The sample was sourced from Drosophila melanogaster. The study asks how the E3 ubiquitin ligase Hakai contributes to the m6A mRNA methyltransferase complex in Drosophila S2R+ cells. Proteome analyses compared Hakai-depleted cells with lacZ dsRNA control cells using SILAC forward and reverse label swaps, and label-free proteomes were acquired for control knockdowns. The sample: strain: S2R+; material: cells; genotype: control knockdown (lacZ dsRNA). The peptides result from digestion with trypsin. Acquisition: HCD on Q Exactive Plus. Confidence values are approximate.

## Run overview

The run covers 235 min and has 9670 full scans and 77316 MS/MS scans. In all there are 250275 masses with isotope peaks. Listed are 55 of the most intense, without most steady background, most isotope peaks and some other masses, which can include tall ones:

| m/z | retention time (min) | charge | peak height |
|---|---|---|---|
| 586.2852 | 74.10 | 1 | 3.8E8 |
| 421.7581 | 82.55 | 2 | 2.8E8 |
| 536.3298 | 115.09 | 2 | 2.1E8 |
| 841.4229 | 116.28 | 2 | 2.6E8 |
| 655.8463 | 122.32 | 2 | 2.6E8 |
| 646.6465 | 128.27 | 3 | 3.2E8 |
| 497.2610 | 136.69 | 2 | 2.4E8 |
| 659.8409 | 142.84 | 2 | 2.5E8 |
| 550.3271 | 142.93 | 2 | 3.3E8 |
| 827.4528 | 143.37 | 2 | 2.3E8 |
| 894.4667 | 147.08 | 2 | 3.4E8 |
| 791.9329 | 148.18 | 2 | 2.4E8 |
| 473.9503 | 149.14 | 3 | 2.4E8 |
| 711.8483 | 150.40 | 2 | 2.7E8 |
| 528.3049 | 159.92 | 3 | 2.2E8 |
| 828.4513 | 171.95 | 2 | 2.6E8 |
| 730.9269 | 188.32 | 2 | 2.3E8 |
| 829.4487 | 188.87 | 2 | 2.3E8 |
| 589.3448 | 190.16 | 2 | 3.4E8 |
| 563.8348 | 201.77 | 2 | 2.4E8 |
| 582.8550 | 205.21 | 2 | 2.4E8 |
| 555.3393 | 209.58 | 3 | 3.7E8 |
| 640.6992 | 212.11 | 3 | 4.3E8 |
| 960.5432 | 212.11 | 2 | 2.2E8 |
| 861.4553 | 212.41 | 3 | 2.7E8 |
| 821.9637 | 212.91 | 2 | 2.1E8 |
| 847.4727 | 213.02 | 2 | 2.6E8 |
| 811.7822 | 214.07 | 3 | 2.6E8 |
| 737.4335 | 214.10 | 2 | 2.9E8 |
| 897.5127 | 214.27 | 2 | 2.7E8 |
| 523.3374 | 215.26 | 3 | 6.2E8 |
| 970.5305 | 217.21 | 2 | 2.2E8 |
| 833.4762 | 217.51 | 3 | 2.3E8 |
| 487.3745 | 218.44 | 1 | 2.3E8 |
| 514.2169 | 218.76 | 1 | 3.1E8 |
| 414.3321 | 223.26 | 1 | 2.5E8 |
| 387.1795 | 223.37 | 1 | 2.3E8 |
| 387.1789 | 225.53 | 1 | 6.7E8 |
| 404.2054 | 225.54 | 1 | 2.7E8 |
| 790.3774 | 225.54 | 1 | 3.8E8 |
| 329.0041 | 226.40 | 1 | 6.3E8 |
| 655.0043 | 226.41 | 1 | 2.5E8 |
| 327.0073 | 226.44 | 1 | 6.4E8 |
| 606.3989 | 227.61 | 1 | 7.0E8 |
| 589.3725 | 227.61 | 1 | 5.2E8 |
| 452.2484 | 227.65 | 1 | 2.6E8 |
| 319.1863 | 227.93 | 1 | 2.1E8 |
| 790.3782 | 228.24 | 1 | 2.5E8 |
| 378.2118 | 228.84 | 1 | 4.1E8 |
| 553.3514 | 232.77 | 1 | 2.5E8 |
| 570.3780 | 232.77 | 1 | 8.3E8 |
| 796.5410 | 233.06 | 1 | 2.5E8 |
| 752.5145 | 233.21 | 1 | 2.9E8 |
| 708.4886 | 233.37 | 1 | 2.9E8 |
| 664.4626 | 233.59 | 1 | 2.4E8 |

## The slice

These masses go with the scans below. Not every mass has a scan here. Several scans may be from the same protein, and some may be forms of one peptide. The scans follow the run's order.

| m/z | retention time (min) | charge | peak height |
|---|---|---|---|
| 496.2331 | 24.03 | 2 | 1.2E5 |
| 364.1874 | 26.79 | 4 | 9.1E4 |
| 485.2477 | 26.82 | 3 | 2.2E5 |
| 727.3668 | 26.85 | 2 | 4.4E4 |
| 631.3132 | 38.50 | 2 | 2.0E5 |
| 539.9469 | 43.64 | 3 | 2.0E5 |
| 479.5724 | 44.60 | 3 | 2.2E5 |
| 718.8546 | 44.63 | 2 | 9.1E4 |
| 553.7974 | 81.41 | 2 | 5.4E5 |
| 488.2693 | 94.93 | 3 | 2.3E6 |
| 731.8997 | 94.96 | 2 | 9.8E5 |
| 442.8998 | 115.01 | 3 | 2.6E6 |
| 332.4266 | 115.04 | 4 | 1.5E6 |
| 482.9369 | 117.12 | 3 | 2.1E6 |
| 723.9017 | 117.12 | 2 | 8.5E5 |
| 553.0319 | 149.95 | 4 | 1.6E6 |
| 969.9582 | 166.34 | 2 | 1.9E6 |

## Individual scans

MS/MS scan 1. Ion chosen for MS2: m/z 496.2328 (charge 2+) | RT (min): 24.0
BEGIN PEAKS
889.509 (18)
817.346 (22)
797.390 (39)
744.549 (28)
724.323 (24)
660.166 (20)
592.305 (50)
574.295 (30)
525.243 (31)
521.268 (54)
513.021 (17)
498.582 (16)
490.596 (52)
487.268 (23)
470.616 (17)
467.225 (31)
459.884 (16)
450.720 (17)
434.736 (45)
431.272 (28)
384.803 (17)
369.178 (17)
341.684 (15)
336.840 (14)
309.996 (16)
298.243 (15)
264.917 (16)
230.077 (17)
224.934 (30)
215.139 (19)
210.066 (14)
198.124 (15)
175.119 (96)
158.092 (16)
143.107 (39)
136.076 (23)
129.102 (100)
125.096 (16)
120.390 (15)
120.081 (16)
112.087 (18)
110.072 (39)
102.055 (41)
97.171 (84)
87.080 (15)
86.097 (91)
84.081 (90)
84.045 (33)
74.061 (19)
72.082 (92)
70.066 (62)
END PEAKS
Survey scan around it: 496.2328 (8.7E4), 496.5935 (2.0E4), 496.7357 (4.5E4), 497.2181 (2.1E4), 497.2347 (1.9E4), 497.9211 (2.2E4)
Annotated peaks: 175.12 y1 +R, 467.23 y3 +YE, 724.32 y5 +QE, 525.24 b4, 817.35 b6 +YE, 158.09 y1-NH3, 84.05 a1, 102.06 imm E, 112.09 imm R-NH3, 136.08 imm Y
Assignment: [Gln->pyro-Glu]-QRQEYER - 25%
Protein: Kinesin heavy chain 73, isoform E (Khc-73, A0A0B4KFR5), if the peptide is right

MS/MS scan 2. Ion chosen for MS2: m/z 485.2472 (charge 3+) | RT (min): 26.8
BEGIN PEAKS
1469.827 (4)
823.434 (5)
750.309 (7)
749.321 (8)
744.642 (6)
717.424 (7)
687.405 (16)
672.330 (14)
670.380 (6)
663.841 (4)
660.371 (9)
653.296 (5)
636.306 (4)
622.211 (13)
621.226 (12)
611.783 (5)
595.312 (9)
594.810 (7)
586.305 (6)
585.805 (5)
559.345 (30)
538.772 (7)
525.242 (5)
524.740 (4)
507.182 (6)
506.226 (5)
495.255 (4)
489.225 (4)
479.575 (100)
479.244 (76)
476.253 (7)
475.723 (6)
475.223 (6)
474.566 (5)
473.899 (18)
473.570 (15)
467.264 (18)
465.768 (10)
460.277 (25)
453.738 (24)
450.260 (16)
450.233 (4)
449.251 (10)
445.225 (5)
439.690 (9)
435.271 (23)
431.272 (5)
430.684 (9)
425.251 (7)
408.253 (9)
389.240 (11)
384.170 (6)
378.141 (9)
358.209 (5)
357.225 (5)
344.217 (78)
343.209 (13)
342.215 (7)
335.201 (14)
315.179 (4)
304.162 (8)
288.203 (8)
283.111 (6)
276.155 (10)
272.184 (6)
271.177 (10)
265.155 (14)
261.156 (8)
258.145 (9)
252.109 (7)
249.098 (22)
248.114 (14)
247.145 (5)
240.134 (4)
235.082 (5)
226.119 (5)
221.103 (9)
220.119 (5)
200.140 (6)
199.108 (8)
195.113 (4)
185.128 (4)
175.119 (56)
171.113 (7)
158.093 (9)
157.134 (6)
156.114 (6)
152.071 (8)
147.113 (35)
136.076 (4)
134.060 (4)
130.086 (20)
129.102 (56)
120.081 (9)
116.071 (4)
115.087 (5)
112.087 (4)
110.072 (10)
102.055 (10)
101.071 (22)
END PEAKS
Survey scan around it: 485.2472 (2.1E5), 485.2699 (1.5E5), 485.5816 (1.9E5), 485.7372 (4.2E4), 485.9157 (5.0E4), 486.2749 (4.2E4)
Annotated peaks: 147.11 y1 +K, 276.16 y2 +E, 389.24 y3 +L, 460.28 y4 +A, 559.35 y5 +V, 687.41 y6 +Q, 408.25 y7^2+ +K, 465.77 y8^2+ +D, 594.81 y10^2+ +EE, 384.17 b6^2+, 129.10 y1-H2O, 130.09 y1-NH3, 258.15 y2-H2O, 670.38 y6-NH3, 335.20 y6-H2O^2+, 585.81 y10-H2O^2+, 248.11 b2-H2O, 249.10 b2-NH3, 378.14 b3-NH3, 507.18 b4-NH3, 621.23 b5-H2O, 622.21 b5-NH3, 749.32 b6-H2O, 750.31 b6-NH3, 439.69 b7-NH3^2+, 489.23 b8-NH3^2+, 524.74 b9-NH3^2+, 101.07 a1, 479.24 prec-H2O^3+, 479.58 prec-NH3^3+, 157.13 internal-AL-CO, 171.11 internal-VA, 185.13 internal-AL, 102.06 imm E, 110.07 imm H, 525.24 b9-NH3^2+ M+1, 586.31 y10-H2O^2+ M+1, 595.31 y10^2+ M+1
Assignment: QHEEDKQVALEK - 99%
Protein: Kinesin heavy chain 73, isoform E (Khc-73, A0A0B4KFR5)

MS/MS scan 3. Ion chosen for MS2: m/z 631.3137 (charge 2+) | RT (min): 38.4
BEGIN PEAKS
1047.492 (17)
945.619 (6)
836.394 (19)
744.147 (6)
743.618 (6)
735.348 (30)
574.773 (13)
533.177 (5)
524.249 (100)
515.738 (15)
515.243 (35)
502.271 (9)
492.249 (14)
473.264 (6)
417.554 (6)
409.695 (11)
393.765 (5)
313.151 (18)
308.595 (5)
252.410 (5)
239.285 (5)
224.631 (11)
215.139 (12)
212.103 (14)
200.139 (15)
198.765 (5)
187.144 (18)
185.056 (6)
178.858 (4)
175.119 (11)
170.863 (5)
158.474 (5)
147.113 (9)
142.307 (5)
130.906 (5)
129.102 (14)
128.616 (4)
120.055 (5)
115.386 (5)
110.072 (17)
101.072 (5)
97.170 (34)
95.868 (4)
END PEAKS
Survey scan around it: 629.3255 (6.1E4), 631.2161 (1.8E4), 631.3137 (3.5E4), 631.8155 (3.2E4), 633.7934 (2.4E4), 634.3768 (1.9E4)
Annotated peaks: 175.12 y1 +R, 735.35 y6, 836.39 y7 +T, 1047.49 y9 +PN, 524.25 y9^2+, 574.77 y10^2+ +T, 215.14 b2 +IT, 409.70 y7-H2O^2+, 492.25 y9-CH4SO^2+, 515.24 y9-H2O^2+, 515.74 y9-NH3^2+, 187.14 a2, 212.10 internal-PN, 313.15 internal-TPN, 101.07 imm Q
Assignment: ITPNTPTSQM[Oxidation]R - 98%
Protein: Kinesin heavy chain 73, isoform E (Khc-73, A0A0B4KFR5)

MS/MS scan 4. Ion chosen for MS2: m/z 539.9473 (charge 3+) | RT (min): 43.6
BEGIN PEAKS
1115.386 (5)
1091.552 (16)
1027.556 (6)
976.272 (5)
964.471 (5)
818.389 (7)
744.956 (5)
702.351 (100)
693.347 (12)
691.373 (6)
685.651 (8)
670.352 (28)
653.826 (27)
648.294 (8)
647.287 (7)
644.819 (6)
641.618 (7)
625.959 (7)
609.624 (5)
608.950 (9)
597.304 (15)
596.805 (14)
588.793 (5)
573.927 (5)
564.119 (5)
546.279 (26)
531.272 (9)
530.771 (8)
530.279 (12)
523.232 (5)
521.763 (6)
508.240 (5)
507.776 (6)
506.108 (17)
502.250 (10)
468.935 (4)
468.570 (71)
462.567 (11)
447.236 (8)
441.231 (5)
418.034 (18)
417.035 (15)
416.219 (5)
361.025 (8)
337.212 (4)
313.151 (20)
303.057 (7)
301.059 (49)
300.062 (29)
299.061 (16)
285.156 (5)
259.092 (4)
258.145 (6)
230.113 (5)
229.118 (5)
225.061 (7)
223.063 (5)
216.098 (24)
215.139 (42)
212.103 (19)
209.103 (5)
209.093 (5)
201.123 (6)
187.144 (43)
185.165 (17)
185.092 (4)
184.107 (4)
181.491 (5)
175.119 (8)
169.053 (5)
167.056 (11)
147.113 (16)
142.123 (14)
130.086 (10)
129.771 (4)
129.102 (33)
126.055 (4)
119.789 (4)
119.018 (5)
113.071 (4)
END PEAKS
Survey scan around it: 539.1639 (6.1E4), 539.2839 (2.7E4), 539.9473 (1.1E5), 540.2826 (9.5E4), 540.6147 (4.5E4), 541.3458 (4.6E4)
Relative to scan 3, this peptide measures about 356.21 Da heavier. Shared peaks include scan 3's b2. Shifted by that mass, divided by the ion's charge: that scan's y6 to 1091.55 (y9 here), y9^2+ to 702.35 (y12^2+ here).
Annotated peaks: 147.11 y1 +K, 1091.55 y9, 546.28 y9^2+, 596.81 y10^2+ +T, 653.83 y11^2+ +N, 702.35 y12^2+ +P, 468.57 y12^3+, 502.25 y13^3+ +T, 215.14 b2 +IT, 129.10 y1-H2O, 130.09 y1-NH3, 258.15 y2-H2O, 1027.56 y9-CH4SO, 644.82 y11-H2O^2+, 670.35 y12-CH4SO^2+, 693.35 y12-H2O^2+, 187.14 a2, 313.15 internal-TPN, 531.27 internal-QM[Oxidation]RV, 597.30 y10^2+ M+1
Assignment: ITPNTPTSQM[Oxidation]RVEK - 90%
Protein: Kinesin heavy chain 73, isoform E (Khc-73, A0A0B4KFR5)

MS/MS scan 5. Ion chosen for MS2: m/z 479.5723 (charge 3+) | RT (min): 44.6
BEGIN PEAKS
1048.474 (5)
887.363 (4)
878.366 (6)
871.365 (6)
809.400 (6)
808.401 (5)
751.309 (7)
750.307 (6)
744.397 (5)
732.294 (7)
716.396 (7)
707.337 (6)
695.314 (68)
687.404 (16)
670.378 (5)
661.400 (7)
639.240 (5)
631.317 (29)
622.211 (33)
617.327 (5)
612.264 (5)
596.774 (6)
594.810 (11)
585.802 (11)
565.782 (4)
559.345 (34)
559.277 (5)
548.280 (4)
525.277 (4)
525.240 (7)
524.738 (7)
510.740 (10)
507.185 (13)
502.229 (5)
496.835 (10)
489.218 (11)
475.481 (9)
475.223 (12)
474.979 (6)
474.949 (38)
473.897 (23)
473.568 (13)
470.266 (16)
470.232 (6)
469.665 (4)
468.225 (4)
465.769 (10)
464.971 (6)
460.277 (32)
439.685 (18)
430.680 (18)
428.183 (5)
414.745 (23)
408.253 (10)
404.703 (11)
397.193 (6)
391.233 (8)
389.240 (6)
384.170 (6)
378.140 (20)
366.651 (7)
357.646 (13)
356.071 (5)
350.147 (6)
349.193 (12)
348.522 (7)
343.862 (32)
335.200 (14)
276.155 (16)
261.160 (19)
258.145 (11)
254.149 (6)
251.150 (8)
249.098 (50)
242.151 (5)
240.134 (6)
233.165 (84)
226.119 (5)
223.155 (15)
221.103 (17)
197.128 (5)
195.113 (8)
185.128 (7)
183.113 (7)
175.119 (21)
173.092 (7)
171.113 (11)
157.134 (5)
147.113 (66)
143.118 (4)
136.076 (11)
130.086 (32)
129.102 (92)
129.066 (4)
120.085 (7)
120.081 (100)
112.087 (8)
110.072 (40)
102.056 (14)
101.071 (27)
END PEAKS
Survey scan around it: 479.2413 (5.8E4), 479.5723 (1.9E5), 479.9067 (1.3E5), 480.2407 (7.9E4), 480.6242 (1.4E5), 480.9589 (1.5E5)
Against scan 2, the neutral mass is about 17.02 Da lighter. Shared peaks include that scan's y2, y3, y4, y5, y6, y7^2+, y8^2+ and y10^2+.
Annotated peaks: 147.11 y1 +K, 276.16 y2 +E, 389.24 y3 +L, 460.28 y4 +A, 559.35 y5 +V, 687.40 y6 +Q, 408.25 y7^2+ +K, 465.77 y8^2+ +D, 594.81 y10^2+ +EE, 249.10 b2 +[Gln->pyro-Glu]-QH, 378.14 b3 +E, 507.19 b4 +E, 622.21 b5 +D, 750.31 b6 +K, 878.37 b7 +Q, 439.69 b7^2+, 489.22 b8^2+ +V, 1048.47 b9 +A, 524.74 b9^2+, 129.10 y1-H2O, 130.09 y1-NH3, 258.15 y2-H2O, 670.38 y6-NH3, 335.20 y6-H2O^2+, 585.80 y10-H2O^2+, 732.29 b6-H2O, 366.65 b6-H2O^2+, 430.68 b7-H2O^2+, 221.10 a2, 350.15 a3, 473.57 prec-H2O^3+, 473.90 prec-NH3^3+, 101.07 imm Q, 102.06 imm E, 110.07 imm H, 525.24 b9^2+ M+1
Assignment: [Gln->pyro-Glu]-QHEEDKQVALEK - 99%
Protein: Kinesin heavy chain 73, isoform E (Khc-73, A0A0B4KFR5)

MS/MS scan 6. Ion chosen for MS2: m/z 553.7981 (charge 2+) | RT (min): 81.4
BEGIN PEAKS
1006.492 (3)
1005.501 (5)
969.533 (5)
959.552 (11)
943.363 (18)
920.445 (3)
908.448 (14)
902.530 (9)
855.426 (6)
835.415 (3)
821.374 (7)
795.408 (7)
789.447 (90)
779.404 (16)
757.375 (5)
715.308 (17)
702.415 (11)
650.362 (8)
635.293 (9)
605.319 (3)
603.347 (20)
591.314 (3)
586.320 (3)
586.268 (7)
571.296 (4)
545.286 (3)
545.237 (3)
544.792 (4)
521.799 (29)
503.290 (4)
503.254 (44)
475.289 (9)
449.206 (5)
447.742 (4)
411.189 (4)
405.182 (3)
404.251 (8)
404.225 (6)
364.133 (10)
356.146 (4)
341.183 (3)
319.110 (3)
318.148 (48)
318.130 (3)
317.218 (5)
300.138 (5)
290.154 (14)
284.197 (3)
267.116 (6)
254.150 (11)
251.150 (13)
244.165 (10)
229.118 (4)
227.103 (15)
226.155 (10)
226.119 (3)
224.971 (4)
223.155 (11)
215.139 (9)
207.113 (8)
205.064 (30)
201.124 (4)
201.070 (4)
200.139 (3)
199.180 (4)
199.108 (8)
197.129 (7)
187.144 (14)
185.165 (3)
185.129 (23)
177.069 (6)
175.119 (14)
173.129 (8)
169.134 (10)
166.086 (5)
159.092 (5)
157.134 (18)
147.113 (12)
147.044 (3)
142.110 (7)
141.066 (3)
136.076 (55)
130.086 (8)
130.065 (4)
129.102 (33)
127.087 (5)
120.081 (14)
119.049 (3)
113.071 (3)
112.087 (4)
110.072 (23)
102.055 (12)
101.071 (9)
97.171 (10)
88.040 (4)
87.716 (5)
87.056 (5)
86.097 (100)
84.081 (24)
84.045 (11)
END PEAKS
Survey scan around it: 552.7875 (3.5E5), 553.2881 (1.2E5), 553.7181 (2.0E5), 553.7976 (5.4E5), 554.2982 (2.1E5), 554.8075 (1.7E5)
Annotated peaks: 147.11 y1 +K, 317.22 y3 +GI, 404.25 y4 +S, 475.29 y5 +A, 603.35 y6 +Q, 702.42 y7 +V, 789.45 y8 +S, 902.53 y9 +I, 959.55 y10 +G, 205.06 b2 +M[Oxidation]G, 318.15 b3 +I, 405.18 b4 +S, 129.10 y1-H2O, 130.09 y1-NH3, 586.32 y6-NH3, 141.07 b2-CH4SO, 254.15 b3-CH4SO, 300.14 b3-H2O, 341.18 b4-CH4SO, 177.07 a2, 290.15 a3, 521.80 prec-CH4SO^2+, 544.79 prec-H2O^2+, 545.29 prec-NH3^2+, 84.05 imm Q-NH3, 84.08 imm K-NH3, 86.10 imm L/I, 101.07 imm Q
Assignment: M[Oxidation]GISVQASGIK - 99%
Protein: Kinesin heavy chain 73, isoform E (Khc-73, A0A0B4KFR5)

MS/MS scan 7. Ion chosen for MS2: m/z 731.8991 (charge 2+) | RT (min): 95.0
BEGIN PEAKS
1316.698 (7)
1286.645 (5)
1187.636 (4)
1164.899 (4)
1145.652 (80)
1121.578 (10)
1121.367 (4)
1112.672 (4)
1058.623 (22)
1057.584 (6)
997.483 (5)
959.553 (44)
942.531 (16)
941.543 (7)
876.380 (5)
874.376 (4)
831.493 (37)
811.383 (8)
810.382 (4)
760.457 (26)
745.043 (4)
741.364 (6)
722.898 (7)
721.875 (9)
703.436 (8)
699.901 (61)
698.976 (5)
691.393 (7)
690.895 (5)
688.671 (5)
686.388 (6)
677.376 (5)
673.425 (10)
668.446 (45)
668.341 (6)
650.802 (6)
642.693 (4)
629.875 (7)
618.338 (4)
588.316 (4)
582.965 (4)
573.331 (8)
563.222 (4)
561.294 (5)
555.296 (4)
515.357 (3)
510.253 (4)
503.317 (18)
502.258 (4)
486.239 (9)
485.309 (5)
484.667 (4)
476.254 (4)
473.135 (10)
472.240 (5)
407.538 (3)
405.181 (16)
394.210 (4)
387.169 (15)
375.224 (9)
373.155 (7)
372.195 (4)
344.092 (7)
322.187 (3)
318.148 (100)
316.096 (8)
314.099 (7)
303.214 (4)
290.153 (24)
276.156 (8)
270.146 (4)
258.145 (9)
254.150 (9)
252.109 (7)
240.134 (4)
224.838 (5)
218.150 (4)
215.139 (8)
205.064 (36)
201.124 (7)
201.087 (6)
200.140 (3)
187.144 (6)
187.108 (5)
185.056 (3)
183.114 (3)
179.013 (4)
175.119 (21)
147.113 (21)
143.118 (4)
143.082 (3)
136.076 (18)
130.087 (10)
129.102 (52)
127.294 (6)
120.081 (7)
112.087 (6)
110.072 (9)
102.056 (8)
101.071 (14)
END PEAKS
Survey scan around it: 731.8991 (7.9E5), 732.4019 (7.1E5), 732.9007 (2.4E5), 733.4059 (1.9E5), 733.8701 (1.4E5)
Compared with scan 6, the neutral mass is about 356.20 Da heavier. Shared peaks include that scan's b2, b3, b4 and y1. Moved by the same mass: that scan's y3 to 673.43 (y6 here), y4 to 760.46 (y7 here), y5 to 831.49 (y8 here), y6 to 959.55 (y9 here), y7 to 1058.62 (y10 here).
Annotated peaks: 147.11 y1 +K, 276.16 y2 +E, 375.22 y3 +V, 503.32 y4 +K, 673.43 y6 +GI, 760.46 y7 +S, 831.49 y8 +A, 959.55 y9 +Q, 1058.62 y10 +V, 1145.65 y11 +S, 573.33 y11^2+, 629.88 y12^2+ +I, 205.06 b2 +M[Oxidation]G, 318.15 b3 +I, 405.18 b4 +S, 1187.64 b12, 1316.70 b13 +E, 129.10 y1-H2O, 130.09 y1-NH3, 258.15 y2-H2O, 485.31 y4-H2O, 941.54 y9-H2O, 942.53 y9-NH3, 254.15 b3-CH4SO, 387.17 b4-H2O, 486.24 b5-H2O, 290.15 a3, 699.90 prec-CH4SO^2+, 722.90 prec-H2O^2+, 183.11 internal-IS-H2O, 187.11 internal-SV, 201.12 internal-IS, 101.07 imm Q, 102.06 imm E
Assignment: M[Oxidation]GISVQASGIKVEK - 99%
Protein: Kinesin heavy chain 73, isoform E (Khc-73, A0A0B4KFR5)

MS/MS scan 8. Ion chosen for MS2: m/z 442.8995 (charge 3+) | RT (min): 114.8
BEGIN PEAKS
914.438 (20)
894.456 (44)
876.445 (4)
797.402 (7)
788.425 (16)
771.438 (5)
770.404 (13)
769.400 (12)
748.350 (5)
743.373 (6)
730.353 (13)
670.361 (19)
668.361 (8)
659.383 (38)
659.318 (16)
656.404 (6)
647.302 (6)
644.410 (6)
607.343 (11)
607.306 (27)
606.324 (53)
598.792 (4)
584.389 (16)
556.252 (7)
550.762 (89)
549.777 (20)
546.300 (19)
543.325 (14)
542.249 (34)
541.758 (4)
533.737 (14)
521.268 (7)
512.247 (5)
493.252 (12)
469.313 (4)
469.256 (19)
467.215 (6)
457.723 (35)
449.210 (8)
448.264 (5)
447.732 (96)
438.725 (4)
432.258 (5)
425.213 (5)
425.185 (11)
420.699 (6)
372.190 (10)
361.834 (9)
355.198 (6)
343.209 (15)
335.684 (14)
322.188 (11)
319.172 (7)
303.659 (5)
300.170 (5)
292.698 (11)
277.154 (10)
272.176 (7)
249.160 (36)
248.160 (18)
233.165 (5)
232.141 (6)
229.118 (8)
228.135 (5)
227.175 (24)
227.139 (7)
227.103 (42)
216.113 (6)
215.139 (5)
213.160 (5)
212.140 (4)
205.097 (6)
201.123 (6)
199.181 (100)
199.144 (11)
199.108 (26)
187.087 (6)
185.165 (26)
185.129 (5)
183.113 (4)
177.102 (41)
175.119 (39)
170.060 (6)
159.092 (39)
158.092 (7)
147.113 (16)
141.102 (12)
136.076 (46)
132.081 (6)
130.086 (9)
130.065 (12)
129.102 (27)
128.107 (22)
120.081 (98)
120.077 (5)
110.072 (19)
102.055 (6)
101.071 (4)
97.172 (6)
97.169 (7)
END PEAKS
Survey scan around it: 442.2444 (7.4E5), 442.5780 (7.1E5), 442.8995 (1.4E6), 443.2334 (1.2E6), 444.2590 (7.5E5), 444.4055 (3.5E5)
Annotated peaks: 175.12 y1 +R, 322.19 y2 +F, 469.26 y3 +F, 303.66 y4^2+ +H, 743.37 y5 +H, 372.19 y5^2+, 914.44 y7 +GN, 457.72 y7^2+, 550.76 y8^2+ +W, 607.31 y9^2+ +L, 227.18 b2 +IL, 158.09 y1-NH3, 420.70 y6-NH3^2+, 449.21 y7-NH3^2+, 542.25 y8-NH3^2+, 598.79 y9-NH3^2+, 199.18 a2, 110.07 imm H, 120.08 imm F, 159.09 imm W
Assignment: ILWGNHHFFR - 99%
Protein: Kinesin heavy chain 73, isoform E (Khc-73, A0A0B4KFR5)

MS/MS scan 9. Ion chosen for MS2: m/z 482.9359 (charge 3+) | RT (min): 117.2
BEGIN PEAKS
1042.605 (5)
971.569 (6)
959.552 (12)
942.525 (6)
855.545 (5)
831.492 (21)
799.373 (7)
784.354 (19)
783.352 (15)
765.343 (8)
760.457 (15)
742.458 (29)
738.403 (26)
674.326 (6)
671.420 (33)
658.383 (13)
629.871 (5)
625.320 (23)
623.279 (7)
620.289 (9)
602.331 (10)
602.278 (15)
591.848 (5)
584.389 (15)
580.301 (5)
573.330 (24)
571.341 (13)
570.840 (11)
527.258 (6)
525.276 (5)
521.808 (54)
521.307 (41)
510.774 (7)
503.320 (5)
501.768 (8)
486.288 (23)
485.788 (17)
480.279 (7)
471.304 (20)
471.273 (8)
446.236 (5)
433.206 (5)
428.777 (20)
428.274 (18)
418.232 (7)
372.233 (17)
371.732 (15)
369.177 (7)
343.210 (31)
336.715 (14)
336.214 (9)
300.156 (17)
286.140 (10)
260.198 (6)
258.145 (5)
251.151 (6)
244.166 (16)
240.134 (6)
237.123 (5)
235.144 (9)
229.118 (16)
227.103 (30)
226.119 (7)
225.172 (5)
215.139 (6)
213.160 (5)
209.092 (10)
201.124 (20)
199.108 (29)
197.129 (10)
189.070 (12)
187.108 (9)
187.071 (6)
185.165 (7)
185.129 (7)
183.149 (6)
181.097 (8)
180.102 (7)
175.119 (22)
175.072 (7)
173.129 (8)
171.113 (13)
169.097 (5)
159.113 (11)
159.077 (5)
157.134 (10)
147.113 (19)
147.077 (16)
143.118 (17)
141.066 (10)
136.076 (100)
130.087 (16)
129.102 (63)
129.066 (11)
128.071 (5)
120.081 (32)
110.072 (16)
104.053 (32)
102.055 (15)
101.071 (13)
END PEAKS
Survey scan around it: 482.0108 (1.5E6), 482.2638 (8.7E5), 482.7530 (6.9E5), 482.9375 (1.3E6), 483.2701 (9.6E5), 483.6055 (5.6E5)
Against scan 7, this peptide measures about 16.00 Da lighter. Shared peaks include that scan's y1, y4, y7, y8, y9, y11^2+ and y12^2+. Shifted by that mass: that scan's b2 to 189.07.
Annotated peaks: 147.11 y1 +K, 503.32 y4 +KVE, 760.46 y7 +SGI, 831.49 y8 +A, 959.55 y9 +Q, 480.28 y9^2+, 573.33 y11^2+ +SV, 629.87 y12^2+ +I, 658.38 y13^2+ +G, 189.07 b2 +MG, 129.10 y1-H2O, 130.09 y1-NH3, 258.15 y2-H2O, 486.29 y4-NH3, 942.53 y9-NH3, 471.27 y9-H2O^2+, 101.07 imm Q, 102.06 imm E, 104.05 imm M
Assignment: MGISVQASGIKVEK - 99%
Protein: Kinesin heavy chain 73, isoform E (Khc-73, A0A0B4KFR5)
Another precursor seems to contribute: SSDKTTYVADLASLKPAR, 4+, precursor 481.51. Ions: 175.07 b2, 175.12 y1, 343.21 y3, 471.30 y4, 584.39 y5, 620.29 b6, 671.42 y6, 742.46 y7, 783.35 b7, 855.55 y8

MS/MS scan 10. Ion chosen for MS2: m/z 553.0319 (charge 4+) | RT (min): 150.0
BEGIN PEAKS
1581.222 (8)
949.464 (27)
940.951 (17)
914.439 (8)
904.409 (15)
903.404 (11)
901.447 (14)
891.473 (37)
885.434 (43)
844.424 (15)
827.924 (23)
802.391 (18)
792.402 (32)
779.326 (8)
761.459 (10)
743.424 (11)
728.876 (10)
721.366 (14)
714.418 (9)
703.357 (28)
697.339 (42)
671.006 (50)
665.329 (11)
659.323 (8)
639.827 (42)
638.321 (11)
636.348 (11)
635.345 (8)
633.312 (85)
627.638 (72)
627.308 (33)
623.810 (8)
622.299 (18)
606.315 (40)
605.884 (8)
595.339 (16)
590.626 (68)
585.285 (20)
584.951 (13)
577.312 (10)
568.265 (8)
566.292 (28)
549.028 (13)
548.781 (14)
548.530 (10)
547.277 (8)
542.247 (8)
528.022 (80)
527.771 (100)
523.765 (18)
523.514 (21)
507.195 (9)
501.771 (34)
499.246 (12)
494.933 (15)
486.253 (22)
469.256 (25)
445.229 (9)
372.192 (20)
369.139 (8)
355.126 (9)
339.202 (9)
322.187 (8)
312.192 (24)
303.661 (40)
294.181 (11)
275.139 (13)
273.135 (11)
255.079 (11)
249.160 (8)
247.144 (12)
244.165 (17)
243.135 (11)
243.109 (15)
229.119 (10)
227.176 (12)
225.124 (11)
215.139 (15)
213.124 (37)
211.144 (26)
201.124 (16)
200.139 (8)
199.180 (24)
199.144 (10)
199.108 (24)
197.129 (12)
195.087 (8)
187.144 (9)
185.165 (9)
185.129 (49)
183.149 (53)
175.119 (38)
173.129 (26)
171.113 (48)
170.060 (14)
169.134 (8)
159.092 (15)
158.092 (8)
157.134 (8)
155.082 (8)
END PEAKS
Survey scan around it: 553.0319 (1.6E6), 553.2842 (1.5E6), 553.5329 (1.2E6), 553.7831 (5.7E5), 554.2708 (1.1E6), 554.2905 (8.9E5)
Relative to scan 8, the neutral mass is about 882.42 Da heavier. The peaks in common include that scan's y1, y2, y3, y4^2+, y5^2+ and y7.
Annotated peaks: 175.12 y1 +R, 322.19 y2 +F, 469.26 y3 +F, 606.32 y4 +H, 303.66 y4^2+, 372.19 y5^2+ +H, 914.44 y7 +GN, 494.93 y11^3+, 827.92 y13^2+ +GD, 885.43 y14^2+ +N[Deamidated], 590.63 y14^3+, 949.46 y15^2+ +Q, 633.31 y15^3+, 671.01 y16^3+ +L, 703.36 y17^3+ +P, 527.77 y17^4+, 199.11 b2 +TP, 312.19 b3 +L, 158.09 y1-NH3, 542.25 y8-NH3^2+, 940.95 y15-NH3^2+, 294.18 b3-H2O, 639.83 b11-NH3^2+, 171.11 a2, 548.53 prec-H2O^4+, 548.78 prec-NH3^4+, 339.20 internal-PLQ, 159.09 imm W, 528.02 y17^4+ M+1, 549.03 prec-NH3^4+ M+1
Assignment: TPLQN[Deamidated]GDRILWGNHHFFR - 95%
Protein: Kinesin heavy chain 73, isoform E (Khc-73, A0A0B4KFR5)

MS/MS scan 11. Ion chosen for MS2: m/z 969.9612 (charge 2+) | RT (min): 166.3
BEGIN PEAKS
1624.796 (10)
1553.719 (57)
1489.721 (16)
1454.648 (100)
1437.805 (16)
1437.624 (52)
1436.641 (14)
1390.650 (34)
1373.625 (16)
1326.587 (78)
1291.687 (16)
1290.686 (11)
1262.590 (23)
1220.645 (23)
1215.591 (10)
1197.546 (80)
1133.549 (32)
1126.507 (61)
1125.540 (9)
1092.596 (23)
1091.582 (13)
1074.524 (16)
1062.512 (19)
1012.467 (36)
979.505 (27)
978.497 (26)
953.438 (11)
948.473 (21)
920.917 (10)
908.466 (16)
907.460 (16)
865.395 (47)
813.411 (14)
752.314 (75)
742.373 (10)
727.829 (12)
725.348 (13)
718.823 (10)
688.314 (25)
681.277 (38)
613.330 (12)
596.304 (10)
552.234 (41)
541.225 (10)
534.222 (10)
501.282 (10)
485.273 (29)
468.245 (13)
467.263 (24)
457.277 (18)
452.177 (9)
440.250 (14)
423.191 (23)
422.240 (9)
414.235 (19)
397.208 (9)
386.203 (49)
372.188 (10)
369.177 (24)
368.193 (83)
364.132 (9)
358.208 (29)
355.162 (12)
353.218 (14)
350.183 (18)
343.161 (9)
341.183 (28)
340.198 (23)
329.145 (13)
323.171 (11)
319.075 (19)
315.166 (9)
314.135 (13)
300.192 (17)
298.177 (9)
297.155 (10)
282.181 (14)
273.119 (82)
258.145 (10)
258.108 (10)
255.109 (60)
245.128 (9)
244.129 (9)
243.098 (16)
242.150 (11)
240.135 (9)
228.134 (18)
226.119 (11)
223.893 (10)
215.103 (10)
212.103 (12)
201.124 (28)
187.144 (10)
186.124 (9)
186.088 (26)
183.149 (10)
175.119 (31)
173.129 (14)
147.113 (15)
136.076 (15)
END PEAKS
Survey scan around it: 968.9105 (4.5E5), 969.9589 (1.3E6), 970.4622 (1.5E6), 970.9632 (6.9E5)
Annotated peaks: 147.11 y1 +K, 423.19 y3 +M[Oxidation]E, 552.23 y4 +E, 681.28 y5 +E, 752.31 y6 +A, 865.40 y7 +L, 1012.47 y8 +F, 1126.51 y9 +N, 1197.55 y10 +A, 1326.59 y11 +E, 1454.65 y12 +Q, 727.83 y12^2+, 1553.72 y13 +V, 186.09 b2 +AN, 273.12 b3 +S, 386.20 b4 +L, 485.27 b5 +V, 613.33 b6 +Q, 742.37 b7 +E, 813.41 b8 +A, 1074.52 b10 +NF, 258.15 y2-H2O, 534.22 y4-H2O, 688.31 y6-CH4SO, 948.47 y8-CH4SO, 1062.51 y9-CH4SO, 1133.55 y10-CH4SO, 1262.59 y11-CH4SO, 1390.65 y12-CH4SO, 1436.64 y12-H2O, 1437.62 y12-NH3, 718.82 y12-H2O^2+, 1489.72 y13-CH4SO, 255.11 b3-H2O, 368.19 b4-H2O, 369.18 b4-NH3, 467.26 b5-H2O, 468.25 b5-NH3, 596.30 b6-NH3, 725.35 b7-NH3, 245.13 a3, 358.21 a4, 457.28 a5, 173.13 internal-SL-CO, 201.12 internal-SL, 228.13 internal-VQ, 258.11 internal-QE, 282.18 internal-SLV-H2O, 297.16 internal-NSL-H2O, 300.19 internal-SLV, 315.17 internal-NSL, 329.15 internal-QEA, 414.24 internal-NSLV
Assignment: ANSLVQEANFLAEEM[Oxidation]EK - 99%
Protein: Kinesin heavy chain 73, isoform E (Khc-73, A0A0B4KFR5)

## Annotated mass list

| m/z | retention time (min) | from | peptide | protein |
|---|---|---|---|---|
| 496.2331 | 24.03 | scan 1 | [Gln->pyro-Glu]-QRQEYER (only a guess) | Khc-73, if the peptide is right |
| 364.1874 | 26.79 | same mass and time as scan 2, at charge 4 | QHEEDKQVALEK | Khc-73 |
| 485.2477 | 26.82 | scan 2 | QHEEDKQVALEK | Khc-73 |
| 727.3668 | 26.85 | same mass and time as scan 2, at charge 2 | QHEEDKQVALEK | Khc-73 |
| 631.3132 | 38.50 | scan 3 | ITPNTPTSQM[Oxidation]R | Khc-73 |
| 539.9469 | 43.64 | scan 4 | ITPNTPTSQM[Oxidation]RVEK | Khc-73 |
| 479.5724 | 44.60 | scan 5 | [Gln->pyro-Glu]-QHEEDKQVALEK | Khc-73 |
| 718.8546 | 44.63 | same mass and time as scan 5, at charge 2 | [Gln->pyro-Glu]-QHEEDKQVALEK | Khc-73 |
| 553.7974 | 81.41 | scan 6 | M[Oxidation]GISVQASGIK | Khc-73 |
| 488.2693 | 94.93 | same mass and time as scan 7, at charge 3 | M[Oxidation]GISVQASGIKVEK | Khc-73 |
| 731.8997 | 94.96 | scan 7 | M[Oxidation]GISVQASGIKVEK | Khc-73 |
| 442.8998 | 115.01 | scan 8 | ILWGNHHFFR | Khc-73 |
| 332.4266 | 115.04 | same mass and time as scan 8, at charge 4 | ILWGNHHFFR | Khc-73 |
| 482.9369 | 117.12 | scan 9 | MGISVQASGIKVEK | Khc-73 |
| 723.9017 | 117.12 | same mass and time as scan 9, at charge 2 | MGISVQASGIKVEK | Khc-73 |
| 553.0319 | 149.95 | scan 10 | TPLQN[Deamidated]GDRILWGNHHFFR | Khc-73 |
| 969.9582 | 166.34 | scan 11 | ANSLVQEANFLAEEM[Oxidation]EK | Khc-73 |

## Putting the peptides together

- Scans 2, 3, 4, 5, 6, 7, 8, 9, 10 and 11: 8 peptides of Kinesin heavy chain 73, isoform E (Khc-73, A0A0B4KFR5). These scans cover residues 431-444, 526-543, 595-606, 642-655 and 678-694 of its 1957 residues. Scan 1 may belong here too.